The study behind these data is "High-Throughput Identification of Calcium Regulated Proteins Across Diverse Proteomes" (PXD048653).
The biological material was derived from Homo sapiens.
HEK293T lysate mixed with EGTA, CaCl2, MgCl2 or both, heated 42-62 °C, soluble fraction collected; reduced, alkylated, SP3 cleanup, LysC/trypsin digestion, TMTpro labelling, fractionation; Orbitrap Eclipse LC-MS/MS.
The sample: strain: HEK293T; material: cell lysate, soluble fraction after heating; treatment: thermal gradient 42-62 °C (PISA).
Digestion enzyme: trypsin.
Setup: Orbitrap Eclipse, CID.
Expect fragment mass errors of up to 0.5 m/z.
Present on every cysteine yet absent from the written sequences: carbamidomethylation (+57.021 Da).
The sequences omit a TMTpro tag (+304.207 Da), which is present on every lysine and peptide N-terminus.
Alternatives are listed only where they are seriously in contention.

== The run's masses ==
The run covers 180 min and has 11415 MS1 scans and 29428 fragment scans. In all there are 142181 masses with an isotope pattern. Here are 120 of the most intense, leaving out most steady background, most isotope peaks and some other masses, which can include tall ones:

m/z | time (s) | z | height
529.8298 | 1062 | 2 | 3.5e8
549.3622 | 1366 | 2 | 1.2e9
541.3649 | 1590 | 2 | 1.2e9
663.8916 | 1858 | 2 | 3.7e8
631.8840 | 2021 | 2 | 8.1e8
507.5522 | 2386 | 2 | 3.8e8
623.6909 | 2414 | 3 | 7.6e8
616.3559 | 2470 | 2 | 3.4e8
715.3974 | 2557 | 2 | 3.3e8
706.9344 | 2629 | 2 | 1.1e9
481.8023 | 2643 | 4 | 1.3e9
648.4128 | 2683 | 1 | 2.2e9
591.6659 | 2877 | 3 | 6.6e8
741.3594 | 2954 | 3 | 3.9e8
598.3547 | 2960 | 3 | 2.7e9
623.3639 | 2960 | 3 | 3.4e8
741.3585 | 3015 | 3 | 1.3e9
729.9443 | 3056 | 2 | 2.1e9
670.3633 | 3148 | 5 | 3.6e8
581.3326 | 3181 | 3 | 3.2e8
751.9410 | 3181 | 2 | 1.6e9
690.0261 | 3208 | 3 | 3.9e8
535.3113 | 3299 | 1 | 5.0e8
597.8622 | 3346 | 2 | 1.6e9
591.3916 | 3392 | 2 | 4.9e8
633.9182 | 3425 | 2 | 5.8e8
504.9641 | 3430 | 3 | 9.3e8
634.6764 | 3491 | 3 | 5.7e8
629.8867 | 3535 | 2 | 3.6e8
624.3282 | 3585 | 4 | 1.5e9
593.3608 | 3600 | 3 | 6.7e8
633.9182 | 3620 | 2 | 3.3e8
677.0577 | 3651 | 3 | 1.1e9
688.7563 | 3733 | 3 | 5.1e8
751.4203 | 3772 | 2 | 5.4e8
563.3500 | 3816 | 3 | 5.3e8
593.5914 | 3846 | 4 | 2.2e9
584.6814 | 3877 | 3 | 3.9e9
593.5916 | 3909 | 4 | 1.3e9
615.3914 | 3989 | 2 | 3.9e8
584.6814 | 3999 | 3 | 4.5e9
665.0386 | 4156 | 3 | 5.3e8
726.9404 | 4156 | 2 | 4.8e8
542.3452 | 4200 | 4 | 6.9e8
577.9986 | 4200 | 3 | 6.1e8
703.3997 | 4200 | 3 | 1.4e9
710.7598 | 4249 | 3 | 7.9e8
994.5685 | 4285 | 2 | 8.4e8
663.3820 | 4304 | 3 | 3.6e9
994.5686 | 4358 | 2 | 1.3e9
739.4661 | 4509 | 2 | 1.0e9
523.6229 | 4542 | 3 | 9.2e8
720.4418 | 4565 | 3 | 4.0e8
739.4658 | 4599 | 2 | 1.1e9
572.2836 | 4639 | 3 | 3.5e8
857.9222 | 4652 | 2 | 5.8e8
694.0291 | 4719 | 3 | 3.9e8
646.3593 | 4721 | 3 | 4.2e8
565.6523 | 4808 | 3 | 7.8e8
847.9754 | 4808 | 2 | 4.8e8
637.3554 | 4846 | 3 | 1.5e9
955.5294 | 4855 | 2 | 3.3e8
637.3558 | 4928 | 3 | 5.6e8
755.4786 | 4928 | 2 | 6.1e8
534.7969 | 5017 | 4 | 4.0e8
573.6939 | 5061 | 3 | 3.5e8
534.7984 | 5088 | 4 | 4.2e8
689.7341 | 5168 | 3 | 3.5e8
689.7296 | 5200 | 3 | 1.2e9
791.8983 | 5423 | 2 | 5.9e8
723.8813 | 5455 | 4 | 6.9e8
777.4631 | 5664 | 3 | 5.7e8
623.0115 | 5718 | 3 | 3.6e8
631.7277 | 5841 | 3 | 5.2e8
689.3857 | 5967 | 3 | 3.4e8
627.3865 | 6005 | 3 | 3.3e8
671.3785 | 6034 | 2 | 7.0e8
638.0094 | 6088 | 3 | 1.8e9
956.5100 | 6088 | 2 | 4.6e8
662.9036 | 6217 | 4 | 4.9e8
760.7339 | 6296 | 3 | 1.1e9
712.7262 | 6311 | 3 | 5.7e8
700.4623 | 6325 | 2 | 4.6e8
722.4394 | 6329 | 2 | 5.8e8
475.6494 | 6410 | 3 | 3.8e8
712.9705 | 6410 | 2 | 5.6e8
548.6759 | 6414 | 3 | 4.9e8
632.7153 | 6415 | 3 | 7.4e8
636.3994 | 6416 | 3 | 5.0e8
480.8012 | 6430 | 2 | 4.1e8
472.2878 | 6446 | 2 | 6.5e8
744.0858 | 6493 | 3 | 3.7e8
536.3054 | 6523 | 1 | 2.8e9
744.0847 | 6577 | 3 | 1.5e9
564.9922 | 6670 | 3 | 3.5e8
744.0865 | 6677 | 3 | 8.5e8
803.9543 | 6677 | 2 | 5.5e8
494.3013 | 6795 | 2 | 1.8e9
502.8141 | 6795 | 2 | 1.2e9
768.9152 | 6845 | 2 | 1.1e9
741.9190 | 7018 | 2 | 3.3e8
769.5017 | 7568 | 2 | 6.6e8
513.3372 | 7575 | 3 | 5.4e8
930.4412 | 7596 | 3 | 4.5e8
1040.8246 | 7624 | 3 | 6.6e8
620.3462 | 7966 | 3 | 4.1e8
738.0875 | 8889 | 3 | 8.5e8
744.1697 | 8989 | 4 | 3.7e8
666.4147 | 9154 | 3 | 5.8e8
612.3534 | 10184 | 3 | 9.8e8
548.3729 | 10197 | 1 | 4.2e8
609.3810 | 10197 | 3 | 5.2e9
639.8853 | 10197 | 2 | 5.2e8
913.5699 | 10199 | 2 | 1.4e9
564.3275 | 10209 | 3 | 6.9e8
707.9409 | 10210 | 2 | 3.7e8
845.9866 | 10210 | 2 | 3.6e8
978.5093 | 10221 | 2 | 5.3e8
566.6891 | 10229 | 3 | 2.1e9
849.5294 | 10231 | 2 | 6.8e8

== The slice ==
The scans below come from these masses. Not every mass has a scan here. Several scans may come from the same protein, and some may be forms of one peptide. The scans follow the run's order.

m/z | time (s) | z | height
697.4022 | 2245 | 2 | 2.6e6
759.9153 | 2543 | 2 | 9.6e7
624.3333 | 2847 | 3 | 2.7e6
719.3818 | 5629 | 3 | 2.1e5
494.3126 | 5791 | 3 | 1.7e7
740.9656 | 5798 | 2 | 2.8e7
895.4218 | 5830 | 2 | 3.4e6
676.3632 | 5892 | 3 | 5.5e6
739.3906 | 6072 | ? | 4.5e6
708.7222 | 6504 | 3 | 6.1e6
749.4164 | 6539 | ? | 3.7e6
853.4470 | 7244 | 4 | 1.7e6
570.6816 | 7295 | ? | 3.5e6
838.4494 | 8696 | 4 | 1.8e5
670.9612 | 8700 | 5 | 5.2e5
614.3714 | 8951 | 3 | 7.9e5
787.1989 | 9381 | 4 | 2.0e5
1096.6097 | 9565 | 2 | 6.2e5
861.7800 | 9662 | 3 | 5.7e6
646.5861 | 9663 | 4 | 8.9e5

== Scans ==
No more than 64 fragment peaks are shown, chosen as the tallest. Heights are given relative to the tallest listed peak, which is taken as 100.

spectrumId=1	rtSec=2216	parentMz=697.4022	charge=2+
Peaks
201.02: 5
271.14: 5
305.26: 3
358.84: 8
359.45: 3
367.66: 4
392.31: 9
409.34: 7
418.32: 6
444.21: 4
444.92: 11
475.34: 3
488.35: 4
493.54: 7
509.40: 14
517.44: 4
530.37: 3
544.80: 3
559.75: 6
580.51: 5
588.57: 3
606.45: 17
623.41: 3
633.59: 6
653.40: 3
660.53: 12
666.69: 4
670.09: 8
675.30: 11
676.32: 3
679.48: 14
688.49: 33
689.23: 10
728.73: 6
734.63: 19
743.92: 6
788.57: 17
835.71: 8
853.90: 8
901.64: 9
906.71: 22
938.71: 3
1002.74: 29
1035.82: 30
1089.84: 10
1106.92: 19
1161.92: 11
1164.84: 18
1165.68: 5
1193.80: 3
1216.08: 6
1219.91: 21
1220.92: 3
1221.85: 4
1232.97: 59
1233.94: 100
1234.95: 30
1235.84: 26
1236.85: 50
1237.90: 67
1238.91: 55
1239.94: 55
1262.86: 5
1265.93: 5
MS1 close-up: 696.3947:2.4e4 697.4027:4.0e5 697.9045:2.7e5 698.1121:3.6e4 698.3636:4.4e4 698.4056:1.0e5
Peptide: STIQTAEALR (99%)
Source protein: 6-phosphofructo-2-kinase/fructose-2,6-bisphosphatase 3 (PFKFB3, Q16875)
What each peak is:
359.45	y3
392.31	b1
475.34	b2-H2O
488.35	y4
493.54	b2
588.57	b3-H2O
606.45	b3
660.53	y6
688.49	parent-H2O^2
734.63	b4
788.57	y7
835.71	b5
901.64	y8
906.71	b6
1002.74	y9
1035.82	b7
1089.84	b8-NH3
1106.92	b8
1219.91	b9
1220.92	b9 iso1

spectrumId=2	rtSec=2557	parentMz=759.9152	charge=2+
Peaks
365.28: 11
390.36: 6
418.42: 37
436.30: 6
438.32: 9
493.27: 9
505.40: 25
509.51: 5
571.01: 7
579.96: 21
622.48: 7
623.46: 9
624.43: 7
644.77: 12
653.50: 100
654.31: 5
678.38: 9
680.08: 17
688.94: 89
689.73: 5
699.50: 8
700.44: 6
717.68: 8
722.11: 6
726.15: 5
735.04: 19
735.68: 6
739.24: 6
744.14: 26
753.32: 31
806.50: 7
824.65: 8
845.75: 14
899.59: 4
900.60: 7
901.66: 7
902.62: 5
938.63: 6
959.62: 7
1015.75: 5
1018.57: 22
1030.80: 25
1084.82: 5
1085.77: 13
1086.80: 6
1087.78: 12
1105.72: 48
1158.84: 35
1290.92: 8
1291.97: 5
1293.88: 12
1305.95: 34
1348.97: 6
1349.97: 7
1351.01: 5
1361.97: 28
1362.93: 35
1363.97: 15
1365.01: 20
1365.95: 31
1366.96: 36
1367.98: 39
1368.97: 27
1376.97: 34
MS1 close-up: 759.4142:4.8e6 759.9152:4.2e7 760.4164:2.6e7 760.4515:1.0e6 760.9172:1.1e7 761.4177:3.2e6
Peptide: none found

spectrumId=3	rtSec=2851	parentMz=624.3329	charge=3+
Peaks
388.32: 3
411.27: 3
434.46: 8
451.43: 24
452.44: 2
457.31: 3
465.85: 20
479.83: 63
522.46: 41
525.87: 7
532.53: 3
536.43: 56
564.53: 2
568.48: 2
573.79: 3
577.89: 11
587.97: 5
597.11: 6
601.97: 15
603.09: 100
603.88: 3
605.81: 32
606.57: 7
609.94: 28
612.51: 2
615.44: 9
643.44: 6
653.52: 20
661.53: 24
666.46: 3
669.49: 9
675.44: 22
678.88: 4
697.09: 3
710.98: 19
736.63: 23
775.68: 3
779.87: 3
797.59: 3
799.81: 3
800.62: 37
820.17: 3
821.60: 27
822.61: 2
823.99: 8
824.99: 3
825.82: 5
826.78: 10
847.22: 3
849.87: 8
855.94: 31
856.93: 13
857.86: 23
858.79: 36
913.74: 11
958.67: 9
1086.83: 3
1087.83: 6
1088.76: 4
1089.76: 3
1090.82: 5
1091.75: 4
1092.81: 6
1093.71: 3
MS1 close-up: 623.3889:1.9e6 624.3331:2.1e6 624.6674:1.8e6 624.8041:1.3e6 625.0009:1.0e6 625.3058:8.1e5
Peptide: GLGECHLM(ox)MAK (60%); else GLGECHLMM(ox)AK (35%)
The doubt is over which residue is modified.
Source protein: Superkiller complex protein 3 (SKIC3, Q6PGP7)
What each peak is, assuming the first:
434.46	y1-NH3
451.43	y1
452.44	y1 iso1
479.83	b6^2
522.46	y2
532.53	b3
536.43	b7^2
605.81	y7^2
609.94	b8^2
653.52	y3
661.53	b4
675.44	b9^2
710.98	b10^2
800.62	y4
821.60	b5
822.61	b5 iso1
913.74	y5
958.67	b6

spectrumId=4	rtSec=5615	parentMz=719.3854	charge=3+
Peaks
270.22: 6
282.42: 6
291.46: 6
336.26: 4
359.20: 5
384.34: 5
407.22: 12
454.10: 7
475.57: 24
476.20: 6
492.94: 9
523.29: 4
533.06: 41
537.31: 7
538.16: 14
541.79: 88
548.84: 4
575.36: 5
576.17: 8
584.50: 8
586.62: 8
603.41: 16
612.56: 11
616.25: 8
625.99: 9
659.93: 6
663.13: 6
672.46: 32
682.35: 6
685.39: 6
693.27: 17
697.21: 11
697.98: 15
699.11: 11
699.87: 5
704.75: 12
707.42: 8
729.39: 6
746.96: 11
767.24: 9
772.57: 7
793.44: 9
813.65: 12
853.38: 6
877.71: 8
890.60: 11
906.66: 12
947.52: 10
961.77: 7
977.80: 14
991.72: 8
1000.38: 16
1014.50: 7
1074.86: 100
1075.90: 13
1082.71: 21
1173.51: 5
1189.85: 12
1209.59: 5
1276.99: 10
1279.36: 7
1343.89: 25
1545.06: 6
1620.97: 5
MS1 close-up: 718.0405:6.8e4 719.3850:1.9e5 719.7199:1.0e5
Peptide: AVHSNPGDPALW(diox)SLLSR (90%)
Source protein: Superkiller complex protein 3 (SKIC3, Q6PGP7)
What each peak is:
454.10	y7^2
475.57	b2
533.06	b8-H2O^2
538.16	y9^2
541.79	b8^2
584.50	a3
586.62	y10-H2O^2
612.56	b3
625.99	b10^2
672.46	y12^2
793.44	y6
813.65	b5
906.66	y7
977.80	y8
991.72	b16^2
1074.86	y9
1075.90	y9 iso1
1082.71	b8
1189.85	y10
1343.89	y12
1545.06	y14

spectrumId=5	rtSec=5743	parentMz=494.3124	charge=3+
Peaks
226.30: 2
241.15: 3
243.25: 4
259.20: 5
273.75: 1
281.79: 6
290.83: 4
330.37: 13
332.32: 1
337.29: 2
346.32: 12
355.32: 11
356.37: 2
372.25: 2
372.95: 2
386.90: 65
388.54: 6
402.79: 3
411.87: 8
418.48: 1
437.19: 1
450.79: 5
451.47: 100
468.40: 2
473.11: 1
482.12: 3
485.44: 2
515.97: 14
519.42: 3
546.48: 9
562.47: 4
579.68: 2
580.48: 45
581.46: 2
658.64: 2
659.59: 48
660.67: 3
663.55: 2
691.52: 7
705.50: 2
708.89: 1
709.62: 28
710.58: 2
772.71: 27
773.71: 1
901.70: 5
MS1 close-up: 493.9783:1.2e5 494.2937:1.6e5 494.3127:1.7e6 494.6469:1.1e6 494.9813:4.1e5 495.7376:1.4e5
Peptide: LQILEEK (80%); else LQLLEEK (15%)
The I/L forms fit the peaks equally well.
Source protein: Centrosomal protein of 85 kDa-like (CEP85L, Q5SZL2) (or a close relative)
What each peak is, assuming the first:
290.83	y2^2
330.37	b3^2
355.32	y3^2
386.90	b4^2
411.87	y4^2
451.47	y1
515.97	b6^2
546.48	b2
562.47	y2-H2O
580.48	y2
581.46	y2 iso1
659.59	b3
660.67	b3 iso1
691.52	y3-H2O
709.62	y3
710.58	y3 iso1
772.71	b4
773.71	b4 iso1
901.70	b5

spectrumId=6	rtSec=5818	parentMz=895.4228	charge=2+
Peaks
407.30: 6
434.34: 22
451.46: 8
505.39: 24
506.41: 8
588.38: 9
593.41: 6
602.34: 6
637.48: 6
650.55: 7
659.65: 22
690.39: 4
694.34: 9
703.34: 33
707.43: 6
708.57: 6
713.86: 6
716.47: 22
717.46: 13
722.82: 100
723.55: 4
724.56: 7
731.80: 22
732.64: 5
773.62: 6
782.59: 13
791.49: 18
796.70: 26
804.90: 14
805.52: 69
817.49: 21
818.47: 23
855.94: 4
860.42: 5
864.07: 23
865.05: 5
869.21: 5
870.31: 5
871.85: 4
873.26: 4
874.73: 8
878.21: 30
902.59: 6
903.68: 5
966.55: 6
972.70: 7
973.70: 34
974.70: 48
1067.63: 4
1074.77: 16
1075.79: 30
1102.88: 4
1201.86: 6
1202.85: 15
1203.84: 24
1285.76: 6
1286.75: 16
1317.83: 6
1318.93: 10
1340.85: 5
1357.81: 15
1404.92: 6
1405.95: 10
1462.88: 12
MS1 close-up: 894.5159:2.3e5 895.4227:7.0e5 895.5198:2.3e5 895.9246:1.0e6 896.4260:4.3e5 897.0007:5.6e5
Peptide: EAPNWATQDSGFY (99%)
Source protein: Eukaryotic translation initiation factor 3 subunit E (EIF3E, P60228)
What each peak is:
434.34	b1
505.39	b2
506.41	b2 iso1
588.38	y5
602.34	b3
716.47	y6 or b4
817.49	y7
874.73	a5
902.59	b5
973.70	b6
1074.77	b7 or y9
1202.85	b8
1285.76	y11
1317.83	b9
1404.92	b10

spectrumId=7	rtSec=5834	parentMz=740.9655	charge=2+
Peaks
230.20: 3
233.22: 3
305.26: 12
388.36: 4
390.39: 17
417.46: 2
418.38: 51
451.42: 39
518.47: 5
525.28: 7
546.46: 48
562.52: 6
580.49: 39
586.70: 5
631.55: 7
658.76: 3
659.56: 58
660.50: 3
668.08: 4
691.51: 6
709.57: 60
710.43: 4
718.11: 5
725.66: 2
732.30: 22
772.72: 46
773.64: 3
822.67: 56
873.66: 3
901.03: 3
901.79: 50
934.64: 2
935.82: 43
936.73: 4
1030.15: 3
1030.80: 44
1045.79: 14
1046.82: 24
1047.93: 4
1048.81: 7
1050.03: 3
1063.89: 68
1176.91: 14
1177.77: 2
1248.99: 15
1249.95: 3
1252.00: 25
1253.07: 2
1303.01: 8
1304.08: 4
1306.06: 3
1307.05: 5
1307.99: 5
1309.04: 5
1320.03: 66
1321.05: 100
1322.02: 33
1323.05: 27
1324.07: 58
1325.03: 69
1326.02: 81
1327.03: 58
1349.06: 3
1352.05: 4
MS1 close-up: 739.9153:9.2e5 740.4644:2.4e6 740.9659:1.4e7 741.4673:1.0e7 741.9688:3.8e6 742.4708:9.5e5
Peptide: LQILEEK (80%); else LQLLEEK (15%)
The I/L forms fit the peaks equally well.
Source protein: Centrosomal protein of 85 kDa-like (CEP85L, Q5SZL2) (or a close relative)
What each peak is, assuming the first:
390.39	a1
418.38	b1
451.42	y1
518.47	a2
546.46	b2
562.52	y2-H2O
580.49	y2
631.55	a3
659.56	b3
660.50	b3 iso1
691.51	y3-H2O
709.57	y3
710.43	y3 iso1
732.30	parent-H2O^2
772.72	b4
773.64	b4 iso1
822.67	y4
901.79	b5
935.82	y5
936.73	y5 iso1
1030.80	b6
1045.79	y6-H2O
1046.82	y6-NH3
1047.93	y6-NH3 iso1
1063.89	y6

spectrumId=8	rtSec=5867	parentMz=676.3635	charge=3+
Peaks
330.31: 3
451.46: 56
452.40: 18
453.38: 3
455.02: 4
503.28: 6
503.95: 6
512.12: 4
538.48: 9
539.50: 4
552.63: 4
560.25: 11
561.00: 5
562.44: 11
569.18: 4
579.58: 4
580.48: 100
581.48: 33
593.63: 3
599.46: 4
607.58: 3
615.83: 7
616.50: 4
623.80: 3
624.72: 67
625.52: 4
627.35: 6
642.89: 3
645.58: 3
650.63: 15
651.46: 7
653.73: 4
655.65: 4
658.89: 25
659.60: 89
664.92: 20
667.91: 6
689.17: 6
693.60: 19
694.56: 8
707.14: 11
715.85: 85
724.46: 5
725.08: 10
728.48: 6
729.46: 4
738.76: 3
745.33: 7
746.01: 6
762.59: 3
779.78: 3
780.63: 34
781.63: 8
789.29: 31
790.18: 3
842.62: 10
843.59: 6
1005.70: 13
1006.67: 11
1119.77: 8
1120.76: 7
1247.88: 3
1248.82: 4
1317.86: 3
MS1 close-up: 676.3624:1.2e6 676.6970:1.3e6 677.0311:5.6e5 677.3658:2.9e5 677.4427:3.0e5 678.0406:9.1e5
Peptide: FFENYNQSLEK (99%)
Source protein: Superkiller complex protein 3 (SKIC3, Q6PGP7)
What each peak is:
451.46	y1
455.02	y5^2
512.12	y6^2
560.25	b6^2
562.44	y2-H2O
580.48	y2
581.48	y2 iso1
593.63	y7^2
599.46	b2
624.72	b7^2
650.63	y8^2
658.89	b8-H2O^2
667.91	b8^2
693.60	y3
694.56	y3 iso1
724.46	b9^2
728.48	b3
729.46	b3 iso1
762.59	y4-H2O
780.63	y4
781.63	y4 iso1
789.29	b10^2
842.62	b4
843.59	b4 iso1
1005.70	b5 or y6-NH3
1119.77	b6
1247.88	b7

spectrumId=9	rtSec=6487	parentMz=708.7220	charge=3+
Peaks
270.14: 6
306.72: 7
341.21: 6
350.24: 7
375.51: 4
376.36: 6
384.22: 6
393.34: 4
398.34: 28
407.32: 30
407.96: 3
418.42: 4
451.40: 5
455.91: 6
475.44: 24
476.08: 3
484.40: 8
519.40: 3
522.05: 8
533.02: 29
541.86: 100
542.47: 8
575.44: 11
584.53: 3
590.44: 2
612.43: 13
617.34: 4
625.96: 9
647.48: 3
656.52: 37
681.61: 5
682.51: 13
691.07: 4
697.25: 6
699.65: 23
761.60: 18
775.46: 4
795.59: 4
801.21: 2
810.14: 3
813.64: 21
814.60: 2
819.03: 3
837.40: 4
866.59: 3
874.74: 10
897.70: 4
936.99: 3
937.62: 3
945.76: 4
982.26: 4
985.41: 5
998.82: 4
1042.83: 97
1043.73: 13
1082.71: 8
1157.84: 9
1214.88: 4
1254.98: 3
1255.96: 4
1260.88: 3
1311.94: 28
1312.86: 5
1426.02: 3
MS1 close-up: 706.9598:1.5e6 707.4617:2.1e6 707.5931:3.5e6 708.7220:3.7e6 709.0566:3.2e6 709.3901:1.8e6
Compared with scan 4, this peptide measures about 31.99 Da lighter. Shared peaks include scan 4's b2, b3, b5, b8, b8^2 and b10^2. Shifted by that mass, divided by the ion's charge: that scan's y6 to 761.60, y7 to 874.74, y8 to 945.76, y9 to 1042.83, y9^2 to 522.05.
Peptide: AVHSNPGDPALWSLLSR (99%)
Source protein: Superkiller complex protein 3 (SKIC3, Q6PGP7)
What each peak is:
375.51	y3
376.36	b1
407.32	b5^2
455.91	b6^2
475.44	b2
484.40	b7^2
522.05	y9^2
533.02	b8-H2O^2
541.86	b8^2
575.44	y5
584.53	a3
590.44	b9^2
612.43	b3
625.96	b10^2
656.52	y12^2
681.61	b4-H2O
682.51	b11^2
699.65	b4
761.60	y6
795.59	b5-H2O
813.64	b5
814.60	b5 iso1
819.03	b13^2
874.74	y7
945.76	y8
1042.83	y9
1043.73	y9 iso1
1082.71	b8
1157.84	y10
1214.88	y11
1311.94	y12
1312.86	y12 iso1
1426.02	y13

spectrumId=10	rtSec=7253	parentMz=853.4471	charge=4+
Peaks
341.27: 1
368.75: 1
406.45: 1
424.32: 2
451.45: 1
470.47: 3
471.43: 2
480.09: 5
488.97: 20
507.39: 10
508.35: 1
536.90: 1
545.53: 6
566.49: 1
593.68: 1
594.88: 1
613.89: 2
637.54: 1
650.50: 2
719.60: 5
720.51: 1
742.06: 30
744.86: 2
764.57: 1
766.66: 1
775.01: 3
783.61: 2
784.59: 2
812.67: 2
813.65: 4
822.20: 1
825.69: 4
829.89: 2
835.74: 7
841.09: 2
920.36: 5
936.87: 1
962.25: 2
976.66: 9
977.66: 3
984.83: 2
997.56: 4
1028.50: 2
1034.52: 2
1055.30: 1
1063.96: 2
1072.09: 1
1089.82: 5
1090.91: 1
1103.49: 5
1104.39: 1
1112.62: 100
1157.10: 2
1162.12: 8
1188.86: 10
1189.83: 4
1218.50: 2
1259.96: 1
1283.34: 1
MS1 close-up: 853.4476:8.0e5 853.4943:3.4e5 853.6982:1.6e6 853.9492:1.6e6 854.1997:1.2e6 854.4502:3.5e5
Peptide: TTPDQELVPASEPVWERPWSVEEIRR (90%)
Source protein: WASH complex subunit 2C (WASHC2C, Q9Y4E1)
What each peak is:
488.97	b6^2
507.39	b2
508.35	b2 iso1
545.53	b7^2
719.60	b4
720.51	b4 iso1
742.06	y18^3
775.01	y19^3
812.67	y20^3
835.74	b13^2
920.36	y14^2
976.66	b6
977.66	b6 iso1
1089.82	b7
1090.91	b7 iso1
1188.86	b8
1189.83	b8 iso1

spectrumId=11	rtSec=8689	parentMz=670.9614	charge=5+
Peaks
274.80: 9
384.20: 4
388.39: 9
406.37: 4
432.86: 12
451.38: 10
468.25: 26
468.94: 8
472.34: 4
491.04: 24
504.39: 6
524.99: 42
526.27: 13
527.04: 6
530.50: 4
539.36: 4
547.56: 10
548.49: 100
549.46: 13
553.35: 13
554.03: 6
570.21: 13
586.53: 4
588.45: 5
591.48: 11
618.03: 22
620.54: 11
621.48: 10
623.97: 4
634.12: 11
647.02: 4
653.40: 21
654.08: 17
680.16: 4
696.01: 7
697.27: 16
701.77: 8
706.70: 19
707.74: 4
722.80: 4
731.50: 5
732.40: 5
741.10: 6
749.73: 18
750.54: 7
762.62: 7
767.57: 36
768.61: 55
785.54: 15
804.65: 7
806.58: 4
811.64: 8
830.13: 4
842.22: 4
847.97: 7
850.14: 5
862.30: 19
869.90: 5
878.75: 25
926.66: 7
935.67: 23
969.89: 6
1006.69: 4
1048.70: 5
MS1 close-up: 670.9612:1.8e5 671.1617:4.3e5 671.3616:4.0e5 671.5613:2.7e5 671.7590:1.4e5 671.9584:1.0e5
Peptide: SPMFPALGEASSDDDLFQSAKPK (99%)
Source protein: WASH complex subunit 2C (WASHC2C, Q9Y4E1) (or a close relative)
What each peak is:
274.80	y2^2
451.38	y1
491.04	y3^2
524.99	b7^2
530.50	y2-H2O
548.49	y2
549.46	y2 iso1
570.21	y5^2
620.54	b3
634.12	y6^2
697.27	b11^2
706.70	y14^3
749.73	y15^3 or b4-H2O
767.57	b4
768.61	y16^3
862.30	y19^3
935.67	b6
1048.70	b7

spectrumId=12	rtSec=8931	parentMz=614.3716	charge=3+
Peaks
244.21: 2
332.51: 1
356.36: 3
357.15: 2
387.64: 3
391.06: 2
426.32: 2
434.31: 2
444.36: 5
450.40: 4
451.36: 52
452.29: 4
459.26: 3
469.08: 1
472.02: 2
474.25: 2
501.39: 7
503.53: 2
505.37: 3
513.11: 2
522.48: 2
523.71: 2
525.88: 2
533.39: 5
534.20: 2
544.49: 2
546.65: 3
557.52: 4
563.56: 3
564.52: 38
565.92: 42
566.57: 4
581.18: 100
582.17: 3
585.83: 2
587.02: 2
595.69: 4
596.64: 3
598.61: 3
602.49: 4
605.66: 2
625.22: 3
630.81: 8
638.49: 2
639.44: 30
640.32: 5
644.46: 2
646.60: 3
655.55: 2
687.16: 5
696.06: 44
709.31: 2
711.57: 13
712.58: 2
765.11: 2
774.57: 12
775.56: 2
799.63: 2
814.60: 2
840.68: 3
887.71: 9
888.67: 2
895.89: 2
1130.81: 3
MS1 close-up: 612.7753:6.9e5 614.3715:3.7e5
Peptide: EVLQLNEFLK (99%)
Source protein: Centrosomal protein of 85 kDa-like (CEP85L, Q5SZL2)
What each peak is:
356.36	y3^2
444.36	b5^2
451.36	y1
452.29	y1 iso1
501.39	b6^2
505.37	a2
533.39	b2
534.20	b2 iso1
564.52	y2
565.92	b7^2
598.61	y7^2
639.44	b8^2
696.06	b9^2
711.57	y3
712.58	y3 iso1
774.57	b4
775.56	b4 iso1
840.68	y4
887.71	b5
888.67	b5 iso1
1130.81	b7

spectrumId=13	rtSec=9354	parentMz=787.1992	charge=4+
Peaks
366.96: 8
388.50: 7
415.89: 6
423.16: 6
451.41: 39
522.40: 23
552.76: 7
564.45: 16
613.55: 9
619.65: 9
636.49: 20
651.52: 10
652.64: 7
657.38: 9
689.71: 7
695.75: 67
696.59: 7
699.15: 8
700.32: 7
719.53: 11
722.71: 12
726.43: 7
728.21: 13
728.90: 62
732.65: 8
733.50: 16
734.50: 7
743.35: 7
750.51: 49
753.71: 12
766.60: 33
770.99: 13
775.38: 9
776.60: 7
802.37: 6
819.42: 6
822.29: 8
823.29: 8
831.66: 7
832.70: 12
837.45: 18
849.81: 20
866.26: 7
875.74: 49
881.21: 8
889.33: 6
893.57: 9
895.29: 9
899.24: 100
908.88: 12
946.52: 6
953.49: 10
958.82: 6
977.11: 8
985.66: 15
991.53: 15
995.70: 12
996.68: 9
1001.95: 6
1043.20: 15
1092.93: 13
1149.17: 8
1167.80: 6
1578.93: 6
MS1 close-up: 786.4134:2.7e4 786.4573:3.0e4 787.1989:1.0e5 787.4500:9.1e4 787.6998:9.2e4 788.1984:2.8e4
Peptide: HLYAKDDYELIDVLVNNAK (99%)
Source protein: Superkiller complex protein 3 (SKIC3, Q6PGP7)
What each peak is:
451.41	y1
522.40	y2
636.49	y3
695.75	b12^3
726.43	b7^2
728.90	b13^3
733.50	y4-NH3
734.50	y4-NH3 iso1
750.51	y4
766.60	y11^2
875.74	b17^3
899.24	b18^3
985.66	b11^2
1043.20	b12^2
1092.93	b13^2
1149.17	b14^2

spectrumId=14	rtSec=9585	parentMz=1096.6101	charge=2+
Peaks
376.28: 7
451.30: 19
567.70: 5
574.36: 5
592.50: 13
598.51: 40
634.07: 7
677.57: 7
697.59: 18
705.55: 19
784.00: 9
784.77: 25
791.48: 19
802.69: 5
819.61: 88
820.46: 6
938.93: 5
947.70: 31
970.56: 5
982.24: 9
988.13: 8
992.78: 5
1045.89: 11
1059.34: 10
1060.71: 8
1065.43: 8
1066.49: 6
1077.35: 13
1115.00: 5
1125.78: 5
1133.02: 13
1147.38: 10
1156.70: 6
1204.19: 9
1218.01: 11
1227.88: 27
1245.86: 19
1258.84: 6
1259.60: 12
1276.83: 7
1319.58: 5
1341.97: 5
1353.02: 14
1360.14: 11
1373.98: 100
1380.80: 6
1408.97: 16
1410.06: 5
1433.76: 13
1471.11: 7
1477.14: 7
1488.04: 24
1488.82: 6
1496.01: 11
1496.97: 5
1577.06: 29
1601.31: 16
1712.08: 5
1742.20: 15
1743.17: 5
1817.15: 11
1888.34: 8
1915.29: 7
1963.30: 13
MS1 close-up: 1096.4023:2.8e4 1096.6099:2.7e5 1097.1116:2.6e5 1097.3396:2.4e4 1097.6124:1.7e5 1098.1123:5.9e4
Peptide: ASELNPESIYSVFK (99%)
Source protein: Superkiller complex protein 3 (SKIC3, Q6PGP7)
What each peak is:
376.28	b1
451.30	y1
592.50	b3
598.51	y2
677.57	a4
697.59	y3
705.55	b4
784.77	y4
791.48	a5
802.69	b5-NH3
819.61	b5
820.46	b5 iso1
947.70	y5
1045.89	b7
1060.71	y6
1227.88	b9-H2O
1245.86	b9
1258.84	y8-H2O
1276.83	y8
1373.98	y9
1380.80	a10
1408.97	b10
1410.06	b10 iso1
1471.11	y10-NH3
1488.04	y10
1496.01	b11
1496.97	b11 iso1
1577.06	b12-H2O
1601.31	y11
1712.08	y12-H2O
1742.20	b13
1743.17	b13 iso1
1817.15	y13

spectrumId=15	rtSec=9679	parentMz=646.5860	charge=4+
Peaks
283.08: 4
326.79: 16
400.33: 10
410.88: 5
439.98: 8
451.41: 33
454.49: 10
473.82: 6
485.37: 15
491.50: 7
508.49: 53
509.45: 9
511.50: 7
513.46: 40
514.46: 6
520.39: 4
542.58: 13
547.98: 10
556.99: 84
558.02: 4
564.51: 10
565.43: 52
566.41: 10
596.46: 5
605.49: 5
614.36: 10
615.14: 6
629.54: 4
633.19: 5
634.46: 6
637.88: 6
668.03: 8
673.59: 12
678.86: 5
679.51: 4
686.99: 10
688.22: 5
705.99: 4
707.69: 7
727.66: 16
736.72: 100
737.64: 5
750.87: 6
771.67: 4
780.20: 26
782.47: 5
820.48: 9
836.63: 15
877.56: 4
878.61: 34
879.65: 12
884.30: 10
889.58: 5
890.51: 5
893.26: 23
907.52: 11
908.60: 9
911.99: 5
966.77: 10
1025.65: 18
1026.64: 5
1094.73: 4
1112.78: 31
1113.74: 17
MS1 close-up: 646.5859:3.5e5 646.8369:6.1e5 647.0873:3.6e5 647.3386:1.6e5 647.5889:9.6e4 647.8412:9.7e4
Peptide: LTDEDFSPFGSGGGLFSGGK (99%)
Source protein: WASH complex subunit 2C (WASHC2C, Q9Y4E1) (or a close relative)
What each peak is:
326.79	y4^2
400.33	y5^2
439.98	b5^2
451.41	y1
485.37	y7^2
508.49	y2
509.45	y2 iso1
513.46	b6^2
542.58	y9^2
556.99	b7^2
565.43	y3
566.41	y3 iso1
614.36	y11^2
707.69	b10^2
727.66	y13-H2O^2
736.72	y13^2
780.20	y14^2
836.63	b14^2
878.61	b5
879.65	b5 iso1
884.30	b15-H2O^2
893.26	b15^2
966.77	b16^2 or y17-H2O^2
1025.65	b6
1094.73	b7-H2O
1112.78	b7
1113.74	b7 iso1

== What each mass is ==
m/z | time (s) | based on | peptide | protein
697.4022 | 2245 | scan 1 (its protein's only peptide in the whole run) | STIQTAEALR | PFKFB3 (rests on one peptide)
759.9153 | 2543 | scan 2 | unknown | -
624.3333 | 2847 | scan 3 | GLGECHLM(ox)MAK (site uncertain) | SKIC3
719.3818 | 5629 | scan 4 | AVHSNPGDPALW(diox)SLLSR | SKIC3
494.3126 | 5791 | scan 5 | LQILEEK (I or L uncertain) | CEP85L (or a close relative)
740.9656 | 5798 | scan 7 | LQILEEK (I or L uncertain) | CEP85L (or a close relative)
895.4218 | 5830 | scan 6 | EAPNWATQDSGFY | EIF3E
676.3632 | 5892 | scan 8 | FFENYNQSLEK | SKIC3
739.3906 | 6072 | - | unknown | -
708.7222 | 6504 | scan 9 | AVHSNPGDPALWSLLSR | SKIC3
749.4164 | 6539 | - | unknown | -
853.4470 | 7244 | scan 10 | TTPDQELVPASEPVWERPWSVEEIRR | WASHC2C
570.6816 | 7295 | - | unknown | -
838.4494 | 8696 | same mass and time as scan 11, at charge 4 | SPMFPALGEASSDDDLFQSAKPK | WASHC2C (or a close relative)
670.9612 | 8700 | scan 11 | SPMFPALGEASSDDDLFQSAKPK | WASHC2C (or a close relative)
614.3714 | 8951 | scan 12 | EVLQLNEFLK | CEP85L
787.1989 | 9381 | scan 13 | HLYAKDDYELIDVLVNNAK | SKIC3
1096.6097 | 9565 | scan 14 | ASELNPESIYSVFK | SKIC3
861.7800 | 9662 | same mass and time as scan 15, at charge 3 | LTDEDFSPFGSGGGLFSGGK | WASHC2C (or a close relative)
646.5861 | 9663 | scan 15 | LTDEDFSPFGSGGGLFSGGK | WASHC2C (or a close relative)

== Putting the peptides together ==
- Scans 3, 4, 8, 9, 13 and 14: 5 peptides of Superkiller complex protein 3 (SKIC3, Q6PGP7). These scans cover residues 624-637, 671-681, 1185-1201, 1316-1326 and 1529-1547 of its 1564 residues.
- Scans 5, 7 and 12: 2 peptides of Centrosomal protein of 85 kDa-like (CEP85L, Q5SZL2). These scans cover residues 454-463 and 531-537 of its 805 residues. 1 of the peptides could also come from a close relative.
- Scans 10, 11 and 15: 3 peptides of WASH complex subunit 2C (WASHC2C, Q9Y4E1). These scans cover residues 5-30, 346-365 and 1169-1191 of its 1341 residues. 2 of the peptides could also come from a close relative.